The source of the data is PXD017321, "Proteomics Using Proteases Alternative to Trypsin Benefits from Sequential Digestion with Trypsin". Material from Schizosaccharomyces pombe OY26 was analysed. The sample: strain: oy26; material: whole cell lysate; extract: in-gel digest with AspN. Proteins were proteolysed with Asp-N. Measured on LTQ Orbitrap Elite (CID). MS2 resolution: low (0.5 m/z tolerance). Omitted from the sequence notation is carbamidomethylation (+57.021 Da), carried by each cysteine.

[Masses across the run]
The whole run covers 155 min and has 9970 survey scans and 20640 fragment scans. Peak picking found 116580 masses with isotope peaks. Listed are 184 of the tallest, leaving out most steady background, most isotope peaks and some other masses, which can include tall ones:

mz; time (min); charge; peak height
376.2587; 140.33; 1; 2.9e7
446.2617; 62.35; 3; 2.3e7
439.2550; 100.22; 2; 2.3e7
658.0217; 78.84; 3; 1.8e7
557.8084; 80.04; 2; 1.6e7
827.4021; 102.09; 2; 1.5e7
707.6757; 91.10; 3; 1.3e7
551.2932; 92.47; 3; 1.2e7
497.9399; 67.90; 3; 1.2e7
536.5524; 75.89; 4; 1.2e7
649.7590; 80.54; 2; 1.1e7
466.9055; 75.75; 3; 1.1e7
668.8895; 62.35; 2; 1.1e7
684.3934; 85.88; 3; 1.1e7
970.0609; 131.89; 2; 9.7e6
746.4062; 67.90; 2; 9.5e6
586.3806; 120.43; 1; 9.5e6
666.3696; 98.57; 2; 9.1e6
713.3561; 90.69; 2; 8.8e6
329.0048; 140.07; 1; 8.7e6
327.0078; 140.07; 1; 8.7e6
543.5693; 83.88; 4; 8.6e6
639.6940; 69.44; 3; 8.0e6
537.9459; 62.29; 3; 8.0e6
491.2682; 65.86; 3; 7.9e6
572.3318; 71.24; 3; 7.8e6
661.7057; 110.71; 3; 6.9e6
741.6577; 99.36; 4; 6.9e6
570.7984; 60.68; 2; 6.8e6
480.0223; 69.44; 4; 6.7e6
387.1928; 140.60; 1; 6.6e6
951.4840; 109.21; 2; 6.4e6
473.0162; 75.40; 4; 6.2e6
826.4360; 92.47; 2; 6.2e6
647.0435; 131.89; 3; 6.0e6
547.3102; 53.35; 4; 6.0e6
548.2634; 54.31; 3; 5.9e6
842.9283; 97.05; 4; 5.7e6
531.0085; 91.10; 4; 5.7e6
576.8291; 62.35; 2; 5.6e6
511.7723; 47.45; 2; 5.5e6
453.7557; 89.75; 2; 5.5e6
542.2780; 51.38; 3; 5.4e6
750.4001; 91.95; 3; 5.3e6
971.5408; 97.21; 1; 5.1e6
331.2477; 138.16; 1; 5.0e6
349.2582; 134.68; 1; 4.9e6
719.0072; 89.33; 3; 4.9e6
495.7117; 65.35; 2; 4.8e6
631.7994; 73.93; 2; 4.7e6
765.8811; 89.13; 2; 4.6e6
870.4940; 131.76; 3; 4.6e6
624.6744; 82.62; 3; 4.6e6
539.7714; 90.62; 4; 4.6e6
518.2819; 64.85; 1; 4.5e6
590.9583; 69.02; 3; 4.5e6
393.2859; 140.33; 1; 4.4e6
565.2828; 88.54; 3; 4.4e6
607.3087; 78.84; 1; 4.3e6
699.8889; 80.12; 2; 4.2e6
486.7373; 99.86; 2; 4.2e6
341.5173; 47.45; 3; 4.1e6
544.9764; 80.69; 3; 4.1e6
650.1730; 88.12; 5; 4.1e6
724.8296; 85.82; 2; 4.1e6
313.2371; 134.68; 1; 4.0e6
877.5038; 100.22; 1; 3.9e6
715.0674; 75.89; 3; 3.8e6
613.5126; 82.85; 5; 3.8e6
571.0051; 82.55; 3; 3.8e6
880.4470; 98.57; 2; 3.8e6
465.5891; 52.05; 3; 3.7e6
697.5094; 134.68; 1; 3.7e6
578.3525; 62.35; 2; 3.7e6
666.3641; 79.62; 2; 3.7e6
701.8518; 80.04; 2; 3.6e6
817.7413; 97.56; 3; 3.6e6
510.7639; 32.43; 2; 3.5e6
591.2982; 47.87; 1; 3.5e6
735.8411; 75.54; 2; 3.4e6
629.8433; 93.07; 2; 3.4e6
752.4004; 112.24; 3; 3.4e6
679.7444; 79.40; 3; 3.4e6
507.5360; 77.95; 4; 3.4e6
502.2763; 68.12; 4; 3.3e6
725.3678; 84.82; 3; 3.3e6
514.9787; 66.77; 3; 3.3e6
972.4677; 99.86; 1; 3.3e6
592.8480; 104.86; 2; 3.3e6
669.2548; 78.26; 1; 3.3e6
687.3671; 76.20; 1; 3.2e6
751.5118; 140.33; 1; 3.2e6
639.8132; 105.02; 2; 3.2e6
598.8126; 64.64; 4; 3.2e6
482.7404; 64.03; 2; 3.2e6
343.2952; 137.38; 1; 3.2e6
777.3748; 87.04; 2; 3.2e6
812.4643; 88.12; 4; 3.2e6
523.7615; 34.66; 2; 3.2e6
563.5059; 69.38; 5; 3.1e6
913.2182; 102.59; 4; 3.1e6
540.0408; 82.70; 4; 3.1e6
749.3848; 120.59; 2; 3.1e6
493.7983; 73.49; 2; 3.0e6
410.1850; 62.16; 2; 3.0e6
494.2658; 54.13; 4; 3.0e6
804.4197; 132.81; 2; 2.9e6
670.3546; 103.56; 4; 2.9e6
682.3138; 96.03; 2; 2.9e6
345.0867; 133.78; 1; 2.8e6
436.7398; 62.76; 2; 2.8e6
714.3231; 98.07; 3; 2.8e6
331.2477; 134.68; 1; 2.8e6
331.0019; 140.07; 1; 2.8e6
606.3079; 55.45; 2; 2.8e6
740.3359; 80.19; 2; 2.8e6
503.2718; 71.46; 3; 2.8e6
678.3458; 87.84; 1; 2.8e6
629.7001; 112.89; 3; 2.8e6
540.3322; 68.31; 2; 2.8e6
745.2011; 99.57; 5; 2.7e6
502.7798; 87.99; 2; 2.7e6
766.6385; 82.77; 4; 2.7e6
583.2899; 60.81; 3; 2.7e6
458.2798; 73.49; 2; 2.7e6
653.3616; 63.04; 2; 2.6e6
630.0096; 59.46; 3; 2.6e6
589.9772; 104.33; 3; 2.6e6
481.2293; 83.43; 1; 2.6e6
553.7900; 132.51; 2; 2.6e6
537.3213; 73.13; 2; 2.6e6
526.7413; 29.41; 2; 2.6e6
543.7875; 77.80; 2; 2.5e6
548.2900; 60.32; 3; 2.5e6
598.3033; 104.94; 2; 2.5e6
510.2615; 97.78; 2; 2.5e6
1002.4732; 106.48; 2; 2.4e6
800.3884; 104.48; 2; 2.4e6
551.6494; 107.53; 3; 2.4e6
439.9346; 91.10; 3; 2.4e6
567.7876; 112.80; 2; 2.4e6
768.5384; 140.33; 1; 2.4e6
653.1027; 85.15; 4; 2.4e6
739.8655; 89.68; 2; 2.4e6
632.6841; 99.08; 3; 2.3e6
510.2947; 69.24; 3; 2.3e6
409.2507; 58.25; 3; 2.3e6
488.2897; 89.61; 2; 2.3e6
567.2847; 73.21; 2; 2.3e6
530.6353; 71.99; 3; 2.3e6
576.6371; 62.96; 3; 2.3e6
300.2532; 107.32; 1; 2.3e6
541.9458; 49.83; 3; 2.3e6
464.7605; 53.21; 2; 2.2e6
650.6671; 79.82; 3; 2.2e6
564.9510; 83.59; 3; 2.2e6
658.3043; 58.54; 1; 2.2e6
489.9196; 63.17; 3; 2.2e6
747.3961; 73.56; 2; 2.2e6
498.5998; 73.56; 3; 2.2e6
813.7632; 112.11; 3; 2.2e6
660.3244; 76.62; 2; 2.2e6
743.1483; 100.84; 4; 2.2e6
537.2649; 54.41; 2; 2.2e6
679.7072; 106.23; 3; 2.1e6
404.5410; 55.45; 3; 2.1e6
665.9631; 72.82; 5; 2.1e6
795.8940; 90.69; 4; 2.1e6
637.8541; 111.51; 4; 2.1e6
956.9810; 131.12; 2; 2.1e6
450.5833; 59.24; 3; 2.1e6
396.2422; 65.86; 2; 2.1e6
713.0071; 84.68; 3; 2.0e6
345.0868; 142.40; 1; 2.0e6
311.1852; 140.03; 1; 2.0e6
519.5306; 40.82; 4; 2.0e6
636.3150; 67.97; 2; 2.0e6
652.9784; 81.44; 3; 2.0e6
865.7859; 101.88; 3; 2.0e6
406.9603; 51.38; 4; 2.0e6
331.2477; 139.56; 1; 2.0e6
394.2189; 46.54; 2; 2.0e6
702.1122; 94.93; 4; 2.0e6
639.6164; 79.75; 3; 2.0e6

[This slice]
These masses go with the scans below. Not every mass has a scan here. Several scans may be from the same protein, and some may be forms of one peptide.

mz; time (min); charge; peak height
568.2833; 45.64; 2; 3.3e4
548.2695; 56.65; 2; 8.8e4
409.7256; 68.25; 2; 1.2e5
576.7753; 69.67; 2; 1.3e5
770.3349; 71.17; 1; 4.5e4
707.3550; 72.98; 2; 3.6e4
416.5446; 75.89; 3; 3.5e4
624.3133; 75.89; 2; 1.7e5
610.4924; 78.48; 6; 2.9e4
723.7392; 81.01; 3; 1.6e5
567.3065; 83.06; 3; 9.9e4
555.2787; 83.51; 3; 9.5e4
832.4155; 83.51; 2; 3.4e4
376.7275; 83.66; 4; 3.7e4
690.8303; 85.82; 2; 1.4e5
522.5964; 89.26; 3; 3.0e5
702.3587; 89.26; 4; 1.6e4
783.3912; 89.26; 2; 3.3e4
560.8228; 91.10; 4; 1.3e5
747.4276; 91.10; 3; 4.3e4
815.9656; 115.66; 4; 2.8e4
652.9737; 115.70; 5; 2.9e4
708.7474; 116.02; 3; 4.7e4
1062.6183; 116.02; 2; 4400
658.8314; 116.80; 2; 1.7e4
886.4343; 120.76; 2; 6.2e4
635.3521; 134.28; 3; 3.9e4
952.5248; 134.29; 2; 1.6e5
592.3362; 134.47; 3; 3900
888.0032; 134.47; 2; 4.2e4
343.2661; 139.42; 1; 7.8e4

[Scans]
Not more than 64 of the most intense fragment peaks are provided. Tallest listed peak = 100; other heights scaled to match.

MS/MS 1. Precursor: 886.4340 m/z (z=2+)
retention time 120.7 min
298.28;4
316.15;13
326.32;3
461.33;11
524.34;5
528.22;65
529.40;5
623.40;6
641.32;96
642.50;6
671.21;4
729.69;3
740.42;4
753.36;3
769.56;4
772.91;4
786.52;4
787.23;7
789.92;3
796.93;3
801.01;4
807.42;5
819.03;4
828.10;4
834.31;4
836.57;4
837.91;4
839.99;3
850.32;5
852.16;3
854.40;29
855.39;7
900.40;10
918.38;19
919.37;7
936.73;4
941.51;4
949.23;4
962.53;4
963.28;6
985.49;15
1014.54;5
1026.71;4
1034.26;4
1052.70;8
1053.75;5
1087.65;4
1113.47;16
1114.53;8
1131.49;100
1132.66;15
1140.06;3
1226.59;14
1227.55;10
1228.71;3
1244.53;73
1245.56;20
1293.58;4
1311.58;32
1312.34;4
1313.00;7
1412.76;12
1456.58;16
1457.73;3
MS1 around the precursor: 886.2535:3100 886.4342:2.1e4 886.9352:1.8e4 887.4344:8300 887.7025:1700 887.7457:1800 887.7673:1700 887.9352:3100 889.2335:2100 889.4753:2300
Candidates:
- DLMTPTQMNVLPDPTV, 0.99
From: L-2-aminoadipate reductase (lys1, P40976)
Labelled peaks: y3 316.15, b4 461.33, y5 528.22, y5 isotope 529.40, y6-H2O 623.40, y6 641.32, y6 isotope 642.50, y7 740.42, b7 787.23, y8 854.40, y8 isotope 855.39, b8-H2O 900.40, b8 918.38, b8 isotope 919.37, y9 985.49, b9-H2O 1014.54, y10 or b10-H2O 1113.47, b10 1131.49, b10 isotope 1132.66, b11-H2O 1226.59, b11 1244.53, b11 isotope 1245.56, y12-H2O 1293.58, y12 1311.58, y13 1412.76, b13 1456.58, b13 isotope 1457.73

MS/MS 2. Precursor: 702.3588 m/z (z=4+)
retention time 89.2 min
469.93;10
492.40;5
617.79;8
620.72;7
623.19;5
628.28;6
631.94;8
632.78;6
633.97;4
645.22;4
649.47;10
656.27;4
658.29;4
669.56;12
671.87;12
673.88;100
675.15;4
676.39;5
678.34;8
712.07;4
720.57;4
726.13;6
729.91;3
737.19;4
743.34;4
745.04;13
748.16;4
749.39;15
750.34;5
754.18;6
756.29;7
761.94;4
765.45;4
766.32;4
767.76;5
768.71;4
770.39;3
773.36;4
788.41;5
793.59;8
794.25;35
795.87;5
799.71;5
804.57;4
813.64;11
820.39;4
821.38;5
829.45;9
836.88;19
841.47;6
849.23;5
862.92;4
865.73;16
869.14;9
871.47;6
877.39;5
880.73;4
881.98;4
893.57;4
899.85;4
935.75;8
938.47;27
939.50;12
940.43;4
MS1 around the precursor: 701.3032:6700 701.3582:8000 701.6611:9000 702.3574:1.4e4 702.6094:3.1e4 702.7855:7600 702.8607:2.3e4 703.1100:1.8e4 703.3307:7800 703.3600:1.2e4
Candidates:
- DPSKFVDRTPENAPWKPYWFGIR, 0.95
From: L-2-aminoadipate reductase (lys1, P40976)
Labelled peaks: y7^2 469.93, y4 492.40, y5 678.34, y18^3 745.04, y6 841.47, y21^3 865.73, y7 938.47, y7 isotope 939.50

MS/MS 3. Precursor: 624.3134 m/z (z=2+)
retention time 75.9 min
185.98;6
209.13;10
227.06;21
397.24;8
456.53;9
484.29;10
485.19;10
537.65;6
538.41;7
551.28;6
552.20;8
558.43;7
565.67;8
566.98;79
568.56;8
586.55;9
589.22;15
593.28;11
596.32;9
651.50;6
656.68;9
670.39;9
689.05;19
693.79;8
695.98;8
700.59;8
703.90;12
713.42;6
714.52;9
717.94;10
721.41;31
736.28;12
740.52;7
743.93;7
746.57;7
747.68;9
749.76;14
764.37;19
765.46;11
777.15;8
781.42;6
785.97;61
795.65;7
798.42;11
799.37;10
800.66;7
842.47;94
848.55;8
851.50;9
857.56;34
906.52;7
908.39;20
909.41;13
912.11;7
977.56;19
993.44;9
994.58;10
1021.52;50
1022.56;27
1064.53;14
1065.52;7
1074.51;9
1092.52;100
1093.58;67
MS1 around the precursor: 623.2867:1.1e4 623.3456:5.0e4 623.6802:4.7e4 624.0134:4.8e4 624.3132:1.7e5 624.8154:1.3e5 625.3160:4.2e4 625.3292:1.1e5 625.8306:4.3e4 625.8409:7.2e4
Candidates:
- DRFTMLSGIAH, 0.99
From: L-2-aminoadipate reductase (lys1, P40976)
Labelled peaks: y2-H2O 209.13, y2 227.06, y4 397.24, y5 484.29, y10^2 566.98, b6 764.37, b6 isotope 765.46, b7 851.50, b8 908.39, b8 isotope 909.41, a9 993.44, b9 1021.52, b9 isotope 1022.56, a10 1064.53, b10-H2O 1074.51, b10 1092.52, b10 isotope 1093.58

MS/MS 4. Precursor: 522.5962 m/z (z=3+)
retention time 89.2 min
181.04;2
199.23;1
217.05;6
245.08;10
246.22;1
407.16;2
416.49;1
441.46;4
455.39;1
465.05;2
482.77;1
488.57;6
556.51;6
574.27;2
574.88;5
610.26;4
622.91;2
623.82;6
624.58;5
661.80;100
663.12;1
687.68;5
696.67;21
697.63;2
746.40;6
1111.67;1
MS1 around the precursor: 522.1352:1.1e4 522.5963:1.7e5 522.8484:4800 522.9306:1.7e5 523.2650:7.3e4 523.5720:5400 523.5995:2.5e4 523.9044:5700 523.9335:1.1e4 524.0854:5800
Candidates:
- DEPIPSLHHAFFVG, 0.90
From: L-2-aminoadipate reductase (lys1, P40976)
Labelled peaks: a2 217.05, b2 245.08, y12^3 441.46, y10^2 556.51, y12^2 661.80, b12-H2O^2 687.68, b12^2 696.67, y10 1111.67

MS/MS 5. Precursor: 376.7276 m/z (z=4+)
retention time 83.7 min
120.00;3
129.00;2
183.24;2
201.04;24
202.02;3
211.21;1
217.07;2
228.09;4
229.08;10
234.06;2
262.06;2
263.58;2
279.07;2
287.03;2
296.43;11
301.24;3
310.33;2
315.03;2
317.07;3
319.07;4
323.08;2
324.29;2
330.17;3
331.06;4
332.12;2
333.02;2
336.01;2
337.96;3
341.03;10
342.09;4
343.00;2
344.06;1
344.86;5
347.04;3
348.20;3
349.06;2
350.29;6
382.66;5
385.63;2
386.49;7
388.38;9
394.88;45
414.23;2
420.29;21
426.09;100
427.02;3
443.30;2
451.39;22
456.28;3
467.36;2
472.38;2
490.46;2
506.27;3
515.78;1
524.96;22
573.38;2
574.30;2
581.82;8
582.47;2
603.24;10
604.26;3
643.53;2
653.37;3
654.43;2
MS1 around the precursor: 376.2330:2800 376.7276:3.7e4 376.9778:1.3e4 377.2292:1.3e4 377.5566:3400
Candidates:
- DLINFLNAKLSKK, 0.99
From: L-2-aminoadipate reductase (lys1, P40976)
Labelled peaks: imm F 120.00, a2 201.04, b2 229.08, y10^3 388.38, y7^2 394.88, y11^3 426.09, y8^2 or b8^2 451.39, b4 456.28, y9^2 524.96, y10^2 581.82, b5 or y5 603.24

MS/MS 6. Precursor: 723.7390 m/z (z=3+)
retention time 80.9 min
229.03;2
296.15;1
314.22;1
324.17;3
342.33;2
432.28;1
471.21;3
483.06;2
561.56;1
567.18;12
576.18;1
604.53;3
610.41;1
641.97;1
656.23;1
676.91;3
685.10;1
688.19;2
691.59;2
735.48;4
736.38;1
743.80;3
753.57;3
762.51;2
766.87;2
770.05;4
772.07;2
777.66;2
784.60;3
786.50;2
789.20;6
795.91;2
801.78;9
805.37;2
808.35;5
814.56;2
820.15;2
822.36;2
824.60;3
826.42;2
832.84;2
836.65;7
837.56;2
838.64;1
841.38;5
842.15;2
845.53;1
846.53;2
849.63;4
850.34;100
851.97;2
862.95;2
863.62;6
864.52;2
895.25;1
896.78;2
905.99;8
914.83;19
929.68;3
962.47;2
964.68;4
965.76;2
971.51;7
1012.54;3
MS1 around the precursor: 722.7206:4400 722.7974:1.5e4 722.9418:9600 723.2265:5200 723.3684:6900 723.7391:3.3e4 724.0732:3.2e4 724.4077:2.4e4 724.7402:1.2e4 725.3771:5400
Candidates:
- DILQHVLHLKSEQTGVVVGP, 0.60
From: L-2-aminoadipate reductase (lys1, P40976), if the peptide is right
Labelled peaks: b3-H2O 324.17, y16^3 or b15^3 567.18, y16^2 or b15^2 850.34, y17-NH3^2 or y17-H2O^2 905.99, y17^2 914.83

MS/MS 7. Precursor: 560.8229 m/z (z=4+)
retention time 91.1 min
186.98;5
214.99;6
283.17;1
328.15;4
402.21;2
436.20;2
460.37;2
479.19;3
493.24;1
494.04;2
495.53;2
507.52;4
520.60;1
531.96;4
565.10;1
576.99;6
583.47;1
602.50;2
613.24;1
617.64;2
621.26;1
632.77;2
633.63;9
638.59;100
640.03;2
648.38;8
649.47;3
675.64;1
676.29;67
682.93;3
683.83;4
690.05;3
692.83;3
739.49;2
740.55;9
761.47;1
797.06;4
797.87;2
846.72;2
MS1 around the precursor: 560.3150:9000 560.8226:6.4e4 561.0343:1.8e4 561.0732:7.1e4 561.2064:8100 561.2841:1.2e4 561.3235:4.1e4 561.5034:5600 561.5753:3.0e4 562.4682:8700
Candidates:
- DVIPAGRGMKNVQLLVINRF, 0.90
From: L-2-aminoadipate reductase (lys1, P40976)
Labelled peaks: a2 186.98, b2 214.99, b3 328.15, y3 436.20, y17^3 638.59, y5 648.38, y5 isotope 649.47, y18^3 676.29, b13^2 683.83, b14^2 740.55, b15^2 797.06, b16^2 846.72

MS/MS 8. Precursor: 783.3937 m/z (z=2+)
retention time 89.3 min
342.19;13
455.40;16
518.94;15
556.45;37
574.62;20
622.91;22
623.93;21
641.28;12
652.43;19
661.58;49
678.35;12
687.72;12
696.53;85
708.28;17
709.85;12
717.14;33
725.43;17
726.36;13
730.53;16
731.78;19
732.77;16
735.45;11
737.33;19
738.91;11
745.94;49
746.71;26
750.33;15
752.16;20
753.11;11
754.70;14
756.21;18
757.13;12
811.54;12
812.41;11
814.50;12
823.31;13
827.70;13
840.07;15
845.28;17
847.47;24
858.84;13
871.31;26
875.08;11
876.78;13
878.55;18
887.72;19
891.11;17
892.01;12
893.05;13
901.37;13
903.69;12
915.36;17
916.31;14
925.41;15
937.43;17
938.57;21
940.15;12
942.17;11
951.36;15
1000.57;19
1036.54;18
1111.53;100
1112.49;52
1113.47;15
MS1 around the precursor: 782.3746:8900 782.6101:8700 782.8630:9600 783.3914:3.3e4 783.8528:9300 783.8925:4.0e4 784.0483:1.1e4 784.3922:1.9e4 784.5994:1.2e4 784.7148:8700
The same neutral mass as scan 4, in a different charge state and at about the same time. Recurring here: that scan's b12^2, y10, y10^2 and y12^2.
Candidates:
- DEPIPSLHHAFFVG, 0.99
From: L-2-aminoadipate reductase (lys1, P40976)
Labelled peaks: b3 342.19, b4 455.40, y10^2 556.45, y12^2 661.58, b12^2 696.53, b13^2 745.94, y7 814.50, y10 1111.53, y10 isotope 1112.49

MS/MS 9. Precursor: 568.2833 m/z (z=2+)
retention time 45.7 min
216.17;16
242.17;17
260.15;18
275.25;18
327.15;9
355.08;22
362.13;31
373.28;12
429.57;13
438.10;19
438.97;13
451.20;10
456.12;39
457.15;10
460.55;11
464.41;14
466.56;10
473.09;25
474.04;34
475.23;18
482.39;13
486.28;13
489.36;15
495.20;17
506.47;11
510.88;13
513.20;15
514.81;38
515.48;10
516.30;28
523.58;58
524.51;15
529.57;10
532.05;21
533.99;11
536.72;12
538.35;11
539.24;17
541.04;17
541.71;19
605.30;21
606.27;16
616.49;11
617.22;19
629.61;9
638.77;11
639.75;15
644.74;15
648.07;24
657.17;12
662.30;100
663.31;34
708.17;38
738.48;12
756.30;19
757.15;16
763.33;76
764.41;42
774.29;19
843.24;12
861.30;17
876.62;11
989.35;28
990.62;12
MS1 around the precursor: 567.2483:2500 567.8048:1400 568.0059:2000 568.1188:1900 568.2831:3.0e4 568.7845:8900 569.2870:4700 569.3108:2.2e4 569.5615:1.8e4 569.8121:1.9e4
Candidates:
- DGSLTGGSVSKGA, 0.99
From: L-2-aminoadipate reductase (lys1, P40976)
Labelled peaks: b3 260.15, y3 275.25, b4-H2O 355.08, y4 362.13, b5-H2O 456.12, b5-H2O isotope 457.15, b5 474.04, y11^2 482.39, y12^2 510.88, b6-H2O 513.20, y7 605.30, b8-H2O 657.17, y8 662.30, y8 isotope 663.31, b9-H2O 756.30, y9 763.33, y9 isotope 764.41, b9 774.29, b10-H2O 843.24, b10 861.30, b11 989.35

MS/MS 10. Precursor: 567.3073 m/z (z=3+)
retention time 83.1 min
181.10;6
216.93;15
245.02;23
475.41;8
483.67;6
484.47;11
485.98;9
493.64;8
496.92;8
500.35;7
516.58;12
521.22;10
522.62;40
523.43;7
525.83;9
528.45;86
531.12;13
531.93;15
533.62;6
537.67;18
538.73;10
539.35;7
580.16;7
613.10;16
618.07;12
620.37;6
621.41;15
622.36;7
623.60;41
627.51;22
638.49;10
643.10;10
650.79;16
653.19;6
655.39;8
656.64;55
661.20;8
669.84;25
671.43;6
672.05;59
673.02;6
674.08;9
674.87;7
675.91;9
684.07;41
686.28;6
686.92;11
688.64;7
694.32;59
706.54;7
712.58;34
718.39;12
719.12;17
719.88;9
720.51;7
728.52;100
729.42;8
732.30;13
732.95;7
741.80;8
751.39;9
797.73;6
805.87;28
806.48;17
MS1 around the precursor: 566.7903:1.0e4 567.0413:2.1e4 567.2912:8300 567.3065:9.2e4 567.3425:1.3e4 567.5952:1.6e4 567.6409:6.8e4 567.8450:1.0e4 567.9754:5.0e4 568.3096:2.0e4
Candidates:
- DELTSKKFLKSWFA, 0.99
From: L-2-aminoadipate reductase (lys1, P40976)
Labelled peaks: b2 245.02, b8^2 475.41, b9^2 531.93, y5-H2O 620.37, y5 638.49, y11^2 672.05, y12^2 728.52, b12^2 732.30, y6 751.39, b13^2 805.87

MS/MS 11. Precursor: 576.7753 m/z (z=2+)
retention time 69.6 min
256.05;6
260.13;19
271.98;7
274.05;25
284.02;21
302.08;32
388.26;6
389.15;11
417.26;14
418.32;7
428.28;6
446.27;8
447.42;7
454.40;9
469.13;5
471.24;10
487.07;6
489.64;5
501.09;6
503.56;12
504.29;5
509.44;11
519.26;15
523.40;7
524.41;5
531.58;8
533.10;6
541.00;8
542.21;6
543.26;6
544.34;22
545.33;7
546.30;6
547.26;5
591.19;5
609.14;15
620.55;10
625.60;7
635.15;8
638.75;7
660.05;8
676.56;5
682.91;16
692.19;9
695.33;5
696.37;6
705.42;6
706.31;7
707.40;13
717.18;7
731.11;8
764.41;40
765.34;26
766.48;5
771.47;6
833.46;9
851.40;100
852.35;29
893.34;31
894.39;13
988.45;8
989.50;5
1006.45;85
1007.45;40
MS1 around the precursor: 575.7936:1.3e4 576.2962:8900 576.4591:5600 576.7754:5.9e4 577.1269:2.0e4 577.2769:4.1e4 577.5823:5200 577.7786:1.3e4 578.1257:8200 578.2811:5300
Candidates:
- DWSGYRGAIQ, 0.99
From: L-2-aminoadipate reductase (lys1, P40976)
Labelled peaks: y2 260.13, a2 274.05, b2-H2O 284.02, b2 302.08, y4 388.26, b3 389.15, y8-H2O^2 417.26, b4-H2O 428.28, b4 446.27, y9^2 519.26, y5 544.34, y5 isotope 545.33, b5-H2O 591.19, b5 609.14, y6 707.40, y7 764.41, b6 765.34, b6 isotope 766.48, y8-H2O 833.46, y8 851.40, y8 isotope 852.35, b8 893.34, b8 isotope 894.39, b9-H2O 988.45, b9 1006.45, b9 isotope 1007.45

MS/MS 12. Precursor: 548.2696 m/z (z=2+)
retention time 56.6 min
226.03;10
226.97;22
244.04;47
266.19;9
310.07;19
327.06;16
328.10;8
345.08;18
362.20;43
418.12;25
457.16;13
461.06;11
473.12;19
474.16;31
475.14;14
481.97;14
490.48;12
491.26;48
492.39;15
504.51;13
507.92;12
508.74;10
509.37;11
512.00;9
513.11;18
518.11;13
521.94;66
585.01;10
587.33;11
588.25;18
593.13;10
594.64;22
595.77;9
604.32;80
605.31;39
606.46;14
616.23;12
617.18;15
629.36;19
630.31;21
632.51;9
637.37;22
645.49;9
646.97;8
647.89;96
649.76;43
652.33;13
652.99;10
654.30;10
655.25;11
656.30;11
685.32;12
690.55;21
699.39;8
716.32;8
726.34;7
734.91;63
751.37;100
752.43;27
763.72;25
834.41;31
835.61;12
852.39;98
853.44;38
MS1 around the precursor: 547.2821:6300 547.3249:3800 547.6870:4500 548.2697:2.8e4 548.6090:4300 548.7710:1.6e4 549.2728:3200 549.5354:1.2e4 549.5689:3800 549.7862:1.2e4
Candidates:
- DQTFLESQK, 0.99
From: L-2-aminoadipate reductase (lys1, P40976)
Labelled peaks: b2-H2O 226.03, b2-NH3 226.97, b2 244.04, b3-H2O 327.06, b3 345.08, y3 362.20, b4-H2O 474.16, y4 491.26, y4 isotope 492.39, y5-NH3 or b5-H2O 587.33, b5-NH3 588.25, y5 604.32, b6-H2O 716.32, y6 751.37, y6 isotope 752.43, y7 852.39, y7 isotope 853.44

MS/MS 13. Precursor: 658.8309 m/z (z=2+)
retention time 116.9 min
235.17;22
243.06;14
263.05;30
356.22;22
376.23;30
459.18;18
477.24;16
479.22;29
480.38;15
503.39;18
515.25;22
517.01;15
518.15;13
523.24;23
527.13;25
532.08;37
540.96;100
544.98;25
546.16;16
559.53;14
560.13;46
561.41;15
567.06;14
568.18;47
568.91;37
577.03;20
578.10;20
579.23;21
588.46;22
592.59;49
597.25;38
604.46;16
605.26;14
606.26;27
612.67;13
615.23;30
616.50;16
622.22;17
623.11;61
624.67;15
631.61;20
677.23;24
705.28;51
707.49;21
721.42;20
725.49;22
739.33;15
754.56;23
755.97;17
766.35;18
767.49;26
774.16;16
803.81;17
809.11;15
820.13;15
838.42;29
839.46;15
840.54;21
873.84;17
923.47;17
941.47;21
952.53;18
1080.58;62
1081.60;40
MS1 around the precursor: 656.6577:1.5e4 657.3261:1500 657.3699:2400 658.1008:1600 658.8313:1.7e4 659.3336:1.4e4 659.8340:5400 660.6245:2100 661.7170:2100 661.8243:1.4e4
Candidates:
- DFITTFINKMS, 0.99
From: Pentatricopeptide repeat-containing protein 8, mitochondrial (ppr8, O94615)
Labelled peaks: a2 235.17, b2 263.05, b3 376.23, b4-H2O 459.18, b4 477.24, y4 479.22, b9^2 540.96, y6-H2O 721.42, b6 725.49, y6 739.33, b7 838.42, b7 isotope 839.46, y7 840.54, y8-H2O 923.47, y8 941.47, b8 952.53, b9 1080.58, b9 isotope 1081.60

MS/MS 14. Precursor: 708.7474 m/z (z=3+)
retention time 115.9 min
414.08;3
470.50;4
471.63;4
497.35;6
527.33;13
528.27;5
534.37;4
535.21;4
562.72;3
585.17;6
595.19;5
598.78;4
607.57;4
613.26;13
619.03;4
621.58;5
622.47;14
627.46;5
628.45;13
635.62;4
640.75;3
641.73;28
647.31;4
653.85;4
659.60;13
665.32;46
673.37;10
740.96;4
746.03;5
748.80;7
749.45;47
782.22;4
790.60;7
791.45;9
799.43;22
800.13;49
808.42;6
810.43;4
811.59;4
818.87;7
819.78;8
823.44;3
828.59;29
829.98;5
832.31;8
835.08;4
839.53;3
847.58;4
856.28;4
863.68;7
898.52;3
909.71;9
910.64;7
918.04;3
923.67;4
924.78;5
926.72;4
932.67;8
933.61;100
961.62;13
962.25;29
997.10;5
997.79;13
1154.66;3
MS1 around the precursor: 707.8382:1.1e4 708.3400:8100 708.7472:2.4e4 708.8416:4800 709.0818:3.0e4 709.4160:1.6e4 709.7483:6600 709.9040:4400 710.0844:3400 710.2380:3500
Candidates:
- DQLLKLVVSASKDVTGPIGAL, 0.99
From: L-2-aminoadipate reductase (lys1, P40976)
Labelled peaks: y6 527.33, y6 isotope 528.27, b10^2 534.37, y7 628.45, b19^3 or b12^2 641.73, b20^3 665.32, b15^2 799.43, b7 810.43, b8 909.71, b19^2 961.62, b11 1154.66

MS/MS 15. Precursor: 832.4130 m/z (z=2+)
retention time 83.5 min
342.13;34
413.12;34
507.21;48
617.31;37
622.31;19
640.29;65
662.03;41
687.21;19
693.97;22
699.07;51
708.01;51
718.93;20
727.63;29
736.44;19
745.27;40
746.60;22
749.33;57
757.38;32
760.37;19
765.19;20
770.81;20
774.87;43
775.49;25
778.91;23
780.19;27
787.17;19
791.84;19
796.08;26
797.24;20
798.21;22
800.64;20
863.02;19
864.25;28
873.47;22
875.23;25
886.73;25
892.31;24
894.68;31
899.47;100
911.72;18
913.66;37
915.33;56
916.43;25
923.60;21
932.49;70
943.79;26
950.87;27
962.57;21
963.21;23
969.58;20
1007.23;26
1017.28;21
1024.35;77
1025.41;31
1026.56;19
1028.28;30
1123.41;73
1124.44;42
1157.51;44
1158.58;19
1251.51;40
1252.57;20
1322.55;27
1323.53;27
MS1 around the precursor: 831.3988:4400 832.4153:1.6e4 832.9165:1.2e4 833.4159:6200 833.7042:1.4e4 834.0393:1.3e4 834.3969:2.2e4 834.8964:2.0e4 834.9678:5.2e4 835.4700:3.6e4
Candidates:
- DLLAKVCDLEKEGSS, 0.99
From: L-2-aminoadipate reductase (lys1, P40976)
Labelled peaks: b3 342.13, b4 413.12, y5 507.21, b6-H2O 622.31, b6 640.29, y12^2 662.03, b12^2 708.01, b13^2 736.44, y7 749.33, y14^2 774.87, y8 864.25, b8 915.33, b8 isotope 916.43, y9 1024.35, y9 isotope 1025.41, y10 1123.41, y10 isotope 1124.44, b10 1157.51, b10 isotope 1158.58, y11 1251.51, y11 isotope 1252.57, y12 1322.55, y12 isotope 1323.53

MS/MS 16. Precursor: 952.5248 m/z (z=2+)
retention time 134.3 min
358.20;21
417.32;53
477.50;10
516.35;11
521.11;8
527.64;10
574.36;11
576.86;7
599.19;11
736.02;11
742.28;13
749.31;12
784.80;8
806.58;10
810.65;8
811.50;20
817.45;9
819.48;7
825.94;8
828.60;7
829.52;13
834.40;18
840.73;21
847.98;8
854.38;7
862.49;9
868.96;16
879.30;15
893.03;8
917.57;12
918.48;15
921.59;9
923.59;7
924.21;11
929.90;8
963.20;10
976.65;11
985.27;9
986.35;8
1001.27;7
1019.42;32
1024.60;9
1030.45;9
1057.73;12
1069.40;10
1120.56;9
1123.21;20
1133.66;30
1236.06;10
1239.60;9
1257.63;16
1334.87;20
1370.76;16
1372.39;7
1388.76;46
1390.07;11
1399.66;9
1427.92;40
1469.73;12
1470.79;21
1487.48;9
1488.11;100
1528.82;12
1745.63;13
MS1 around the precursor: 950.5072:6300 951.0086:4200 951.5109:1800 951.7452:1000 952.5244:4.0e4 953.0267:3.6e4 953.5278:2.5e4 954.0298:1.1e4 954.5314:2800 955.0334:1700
Candidates:
- DIFTPLFLGASLIVPTAE, 0.90
From: L-2-aminoadipate reductase (lys1, P40976)
Labelled peaks: b3-H2O 358.20, y4 417.32, y5 516.35, b5 574.36, y7 742.28, a7 806.58, y8-H2O 811.50, y8 829.52, b7 834.40, b10-H2O 1057.73, b12-H2O 1257.63, b13-H2O 1370.76, b13 1388.76, y14 1427.92, b14-H2O 1469.73, b14 1488.11, y15 1528.82

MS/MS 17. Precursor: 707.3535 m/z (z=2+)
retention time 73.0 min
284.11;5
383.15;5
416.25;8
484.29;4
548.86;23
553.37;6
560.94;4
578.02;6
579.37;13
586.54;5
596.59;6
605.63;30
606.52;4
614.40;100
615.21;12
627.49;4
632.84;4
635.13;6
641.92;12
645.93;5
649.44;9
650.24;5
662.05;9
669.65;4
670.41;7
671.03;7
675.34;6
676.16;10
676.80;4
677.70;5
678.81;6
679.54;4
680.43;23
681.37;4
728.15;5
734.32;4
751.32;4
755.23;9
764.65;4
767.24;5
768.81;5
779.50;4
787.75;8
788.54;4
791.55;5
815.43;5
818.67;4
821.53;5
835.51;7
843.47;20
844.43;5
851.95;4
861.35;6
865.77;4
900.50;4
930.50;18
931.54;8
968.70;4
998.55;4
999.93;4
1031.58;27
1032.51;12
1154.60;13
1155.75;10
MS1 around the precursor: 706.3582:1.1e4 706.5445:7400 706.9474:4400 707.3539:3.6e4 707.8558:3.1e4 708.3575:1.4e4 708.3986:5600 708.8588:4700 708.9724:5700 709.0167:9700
Candidates:
- DAPVTSYTYRQI, 0.99
From: L-2-aminoadipate reductase (lys1, P40976)
Labelled peaks: b3 284.11, b4 383.15, y3 416.25, b5 484.29, b6-H2O 553.37, y4 579.37, y10-H2O^2 605.63, y10^2 614.40, b11^2 641.92, y5 680.43, y5 isotope 681.37, b7 734.32, b8 835.51, y6 843.47, y6 isotope 844.43, y7 930.50, y7 isotope 931.54, b9 998.55, y8 1031.58, y8 isotope 1032.51, b10 1154.60, b10 isotope 1155.75

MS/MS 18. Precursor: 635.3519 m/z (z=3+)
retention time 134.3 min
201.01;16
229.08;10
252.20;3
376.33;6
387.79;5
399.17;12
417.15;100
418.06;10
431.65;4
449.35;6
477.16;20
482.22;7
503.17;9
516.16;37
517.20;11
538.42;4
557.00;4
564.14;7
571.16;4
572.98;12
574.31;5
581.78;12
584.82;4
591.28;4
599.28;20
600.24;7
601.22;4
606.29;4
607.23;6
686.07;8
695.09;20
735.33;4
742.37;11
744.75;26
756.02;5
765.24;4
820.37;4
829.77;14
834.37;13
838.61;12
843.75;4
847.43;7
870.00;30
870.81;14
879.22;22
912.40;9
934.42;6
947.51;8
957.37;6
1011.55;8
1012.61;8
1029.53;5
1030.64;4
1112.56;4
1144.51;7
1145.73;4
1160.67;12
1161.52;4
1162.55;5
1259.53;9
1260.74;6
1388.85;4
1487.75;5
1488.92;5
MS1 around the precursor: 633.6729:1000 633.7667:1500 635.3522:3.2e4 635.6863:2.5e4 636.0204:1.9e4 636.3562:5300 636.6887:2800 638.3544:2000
The same neutral mass as scan 16, in a different charge state and at about the same time. Recurring here: that scan's b5, b7, b13, b14, y4, y5 and y7.
Candidates:
- DIFTPLFLGASLIVPTAE, 0.99
From: L-2-aminoadipate reductase (lys1, P40976)
Labelled peaks: y2-H2O or a2 201.01, b2 229.08, y4-H2O 399.17, y4 417.15, y4 isotope 418.06, b4 477.16, b9^2 503.17, y5 516.16, y5 isotope 517.20, b10^2 538.42, b11-H2O^2 572.98, b5 574.31, b11^2 581.78, b13-H2O^2 686.07, b13^2 695.09, b14-H2O^2 735.33, y7 742.37, b14^2 744.75, b7 834.37, b17-H2O^2 870.00, b17^2 879.22, b8 947.51, y10 957.37, b11-H2O 1144.51, b11 1162.55, b13 1388.85, b14 1487.75, b14 isotope 1488.92

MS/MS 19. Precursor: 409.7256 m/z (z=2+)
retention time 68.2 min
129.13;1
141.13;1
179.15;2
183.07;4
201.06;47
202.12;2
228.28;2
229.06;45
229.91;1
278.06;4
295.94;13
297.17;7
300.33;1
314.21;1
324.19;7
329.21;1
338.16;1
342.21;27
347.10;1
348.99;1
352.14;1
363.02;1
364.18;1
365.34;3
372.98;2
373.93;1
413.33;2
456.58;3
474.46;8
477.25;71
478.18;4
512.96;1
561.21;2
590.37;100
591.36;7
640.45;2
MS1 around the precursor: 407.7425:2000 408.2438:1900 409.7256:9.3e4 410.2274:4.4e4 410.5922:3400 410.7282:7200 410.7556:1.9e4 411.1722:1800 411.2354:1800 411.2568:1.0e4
Against scan 15, this peptide measures about 845.37 Da lighter. The peaks in common include that scan's b3. Moved by the same mass: scan 15's y10 to 278.06 (y2 here), y12 to 477.25 (y4 here).
Candidates:
- DLLAKVC, 0.99
From: L-2-aminoadipate reductase (lys1, P40976)
Labelled peaks: a2 201.06, b2 229.06, y2 278.06, y5^2 295.94, b3-H2O 324.19, b3 342.21, y4 477.25, y4 isotope 478.18, y5 590.37, y5 isotope 591.36

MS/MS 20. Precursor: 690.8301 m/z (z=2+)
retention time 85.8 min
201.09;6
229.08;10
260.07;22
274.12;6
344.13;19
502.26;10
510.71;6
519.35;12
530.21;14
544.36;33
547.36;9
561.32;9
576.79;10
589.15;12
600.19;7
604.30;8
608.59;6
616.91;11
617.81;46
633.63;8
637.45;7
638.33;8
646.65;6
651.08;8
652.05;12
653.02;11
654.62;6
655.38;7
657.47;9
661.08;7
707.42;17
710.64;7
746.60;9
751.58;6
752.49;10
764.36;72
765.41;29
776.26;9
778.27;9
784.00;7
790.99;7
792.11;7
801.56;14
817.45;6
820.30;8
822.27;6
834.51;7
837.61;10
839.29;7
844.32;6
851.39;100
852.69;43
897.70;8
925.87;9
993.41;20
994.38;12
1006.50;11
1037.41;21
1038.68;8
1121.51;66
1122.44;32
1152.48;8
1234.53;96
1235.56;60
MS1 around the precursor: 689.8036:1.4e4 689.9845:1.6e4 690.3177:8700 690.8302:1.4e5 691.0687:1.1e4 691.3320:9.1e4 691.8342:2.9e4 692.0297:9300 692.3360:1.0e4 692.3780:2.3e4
Compared with scan 11, this peptide measures about 228.11 Da heavier. Shared peaks include that scan's y2, y5, y6, y7, y8 and y9^2. Shifted by that mass: scan 11's b2 to 530.21 (b4 here), b6 to 993.41 (b8 here), b8 to 1121.51 (b10 here), b9 to 1234.53 (b11 here).
Candidates:
- DLDWSGYRGAIQ, 0.99
From: L-2-aminoadipate reductase (lys1, P40976)
Labelled peaks: a2 201.09, b2 229.08, y2 260.07, b3 344.13, a4 502.26, y9^2 519.35, b4 530.21, y5 544.36, b10^2 561.32, y10^2 576.79, a5 589.15, b5-NH3 600.19, b11^2 617.81, y6 707.42, y7 764.36, y7 isotope 765.41, b7-NH3 820.30, y8-NH3 834.51, y8 851.39, b8 993.41, b8 isotope 994.38, y9 1037.41, b10 1121.51, b10 isotope 1122.44, y10 1152.48, b11 1234.53, b11 isotope 1235.56

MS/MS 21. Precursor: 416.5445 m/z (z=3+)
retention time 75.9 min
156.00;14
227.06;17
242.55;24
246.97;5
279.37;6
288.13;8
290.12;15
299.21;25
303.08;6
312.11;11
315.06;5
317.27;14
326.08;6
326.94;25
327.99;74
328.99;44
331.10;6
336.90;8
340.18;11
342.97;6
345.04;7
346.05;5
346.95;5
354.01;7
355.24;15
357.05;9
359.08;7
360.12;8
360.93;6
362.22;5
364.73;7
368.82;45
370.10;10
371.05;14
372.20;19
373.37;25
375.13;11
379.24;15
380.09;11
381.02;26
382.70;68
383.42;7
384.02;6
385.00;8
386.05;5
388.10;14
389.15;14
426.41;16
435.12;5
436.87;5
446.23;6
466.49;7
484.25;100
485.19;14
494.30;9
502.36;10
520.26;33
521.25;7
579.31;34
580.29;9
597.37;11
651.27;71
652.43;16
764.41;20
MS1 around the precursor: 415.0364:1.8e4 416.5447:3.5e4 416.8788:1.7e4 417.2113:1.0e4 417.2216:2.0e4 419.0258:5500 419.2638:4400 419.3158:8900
Same neutral mass as scan 3, in a different charge state and at about the same time. The peaks in common include scan 3's b6, y2 and y5.
Candidates:
- DRFTMLSGIAH, 0.99
From: L-2-aminoadipate reductase (lys1, P40976)
Labelled peaks: y1 156.00, y2 227.06, y5^2 242.55, y6^2 299.21, b5-H2O^2 317.27, b5^2 326.08, y3 340.18, y7^2 364.73, y4-H2O 379.24, b6^2 382.70, b7^2 426.41, y5 484.25, y5 isotope 485.19, b4 520.26, b4 isotope 521.25, y6 597.37, b5 651.27, b5 isotope 652.43, b6 764.41

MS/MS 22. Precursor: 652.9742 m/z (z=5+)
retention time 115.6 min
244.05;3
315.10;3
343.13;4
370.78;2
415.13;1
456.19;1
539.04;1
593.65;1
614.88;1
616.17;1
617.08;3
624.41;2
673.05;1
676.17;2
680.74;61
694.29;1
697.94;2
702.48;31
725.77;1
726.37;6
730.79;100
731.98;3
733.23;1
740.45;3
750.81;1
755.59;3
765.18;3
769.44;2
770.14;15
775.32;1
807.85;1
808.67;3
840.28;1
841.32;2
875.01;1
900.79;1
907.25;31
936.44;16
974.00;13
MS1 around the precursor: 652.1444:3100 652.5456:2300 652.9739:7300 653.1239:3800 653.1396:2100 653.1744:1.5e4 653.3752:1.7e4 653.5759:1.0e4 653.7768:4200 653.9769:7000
Candidates:
- DAGVLSPTVVEYVEKSLELKTYVPALKLAK, 0.90
From: L-2-aminoadipate reductase (lys1, P40976)
Labelled peaks: b3 244.05, a4 315.10, b4 343.13, b14^2 730.79, y7 740.45, y24^3 907.25, y26^3 974.00

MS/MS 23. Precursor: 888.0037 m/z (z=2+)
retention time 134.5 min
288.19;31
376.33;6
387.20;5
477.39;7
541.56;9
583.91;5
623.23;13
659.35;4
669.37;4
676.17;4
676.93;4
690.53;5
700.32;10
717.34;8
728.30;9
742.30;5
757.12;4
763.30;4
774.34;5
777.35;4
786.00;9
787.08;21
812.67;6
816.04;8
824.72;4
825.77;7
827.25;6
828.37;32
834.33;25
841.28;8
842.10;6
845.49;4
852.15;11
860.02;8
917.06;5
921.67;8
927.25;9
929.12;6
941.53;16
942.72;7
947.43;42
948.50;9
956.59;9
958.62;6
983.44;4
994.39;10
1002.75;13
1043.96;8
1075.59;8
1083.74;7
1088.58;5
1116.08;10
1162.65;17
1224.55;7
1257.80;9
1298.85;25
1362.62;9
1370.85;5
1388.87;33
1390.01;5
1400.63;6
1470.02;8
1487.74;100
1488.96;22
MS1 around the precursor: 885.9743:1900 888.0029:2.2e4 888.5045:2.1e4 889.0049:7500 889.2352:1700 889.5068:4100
Compared with scan 18, the neutral mass is about 129.04 Da lighter. Recurring here: scan 18's b7, b8, b11, b13 and b14. Shifted by that mass: that scan's y4 to 288.19 (y3 here), y5 to 387.20 (y4 here), y10 to 828.37 (y9 here).
Candidates:
- DIFTPLFLGASLIVPTA, 0.99
From: L-2-aminoadipate reductase (lys1, P40976)
Labelled peaks: y3 288.19, y4 387.20, a6 659.35, b6-H2O 669.37, y7 700.32, y9 828.37, b7 834.33, y10 941.53, y10 isotope 942.72, b8 947.43, b8 isotope 948.50, b10 1075.59, y11 1088.58, b11 1162.65, b12-H2O 1257.80, y13 1298.85, b13-H2O 1370.85, b13 1388.87, b13 isotope 1390.01, b14 1487.74

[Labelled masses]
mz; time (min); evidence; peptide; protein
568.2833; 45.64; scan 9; DGSLTGGSVSKGA; lys1
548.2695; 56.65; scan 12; DQTFLESQK; lys1
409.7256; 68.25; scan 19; DLLAKVC; lys1
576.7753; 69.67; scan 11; DWSGYRGAIQ; lys1
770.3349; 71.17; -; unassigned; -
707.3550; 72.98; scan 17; DAPVTSYTYRQI; lys1
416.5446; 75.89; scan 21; DRFTMLSGIAH; lys1
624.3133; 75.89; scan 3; DRFTMLSGIAH; lys1
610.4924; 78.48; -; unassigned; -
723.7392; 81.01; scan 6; DILQHVLHLKSEQTGVVVGP (uncertain); lys1, if the peptide is right
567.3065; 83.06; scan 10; DELTSKKFLKSWFA; lys1
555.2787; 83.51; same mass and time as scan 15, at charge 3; DLLAKVCDLEKEGSS; lys1
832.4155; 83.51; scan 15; DLLAKVCDLEKEGSS; lys1
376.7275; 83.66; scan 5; DLINFLNAKLSKK; lys1
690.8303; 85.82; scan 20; DLDWSGYRGAIQ; lys1
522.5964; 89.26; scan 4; DEPIPSLHHAFFVG; lys1
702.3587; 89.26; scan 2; DPSKFVDRTPENAPWKPYWFGIR; lys1
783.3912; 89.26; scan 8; DEPIPSLHHAFFVG; lys1
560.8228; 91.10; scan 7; DVIPAGRGMKNVQLLVINRF; lys1
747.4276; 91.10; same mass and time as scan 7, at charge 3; DVIPAGRGMKNVQLLVINRF; lys1
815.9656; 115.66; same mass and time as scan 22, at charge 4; DAGVLSPTVVEYVEKSLELKTYVPALKLAK; lys1
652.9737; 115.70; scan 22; DAGVLSPTVVEYVEKSLELKTYVPALKLAK; lys1
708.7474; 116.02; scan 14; DQLLKLVVSASKDVTGPIGAL; lys1
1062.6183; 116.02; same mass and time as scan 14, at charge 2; DQLLKLVVSASKDVTGPIGAL; lys1
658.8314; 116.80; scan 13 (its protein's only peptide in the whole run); DFITTFINKMS; ppr8 (rests on one peptide)
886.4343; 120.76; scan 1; DLMTPTQMNVLPDPTV; lys1
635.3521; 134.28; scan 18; DIFTPLFLGASLIVPTAE; lys1
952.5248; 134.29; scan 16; DIFTPLFLGASLIVPTAE; lys1
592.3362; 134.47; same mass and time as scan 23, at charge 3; DIFTPLFLGASLIVPTA; lys1
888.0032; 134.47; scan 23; DIFTPLFLGASLIVPTA; lys1
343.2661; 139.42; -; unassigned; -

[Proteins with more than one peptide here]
- Scans 1, 2, 3, 4, 5, 7, 8, 9, 10, 11, 12, 14, 15, 16, 17, 18, 19, 20, 21, 22 and 23: 18 peptides of L-2-aminoadipate reductase (lys1, P40976). These scans cover residues 122-136, 143-155, 234-282, 307-318, 393-435, 499-509, 515-532, 567-580, 624-652 and 681-717 of its 1419 residues. Scan 6 may belong here too.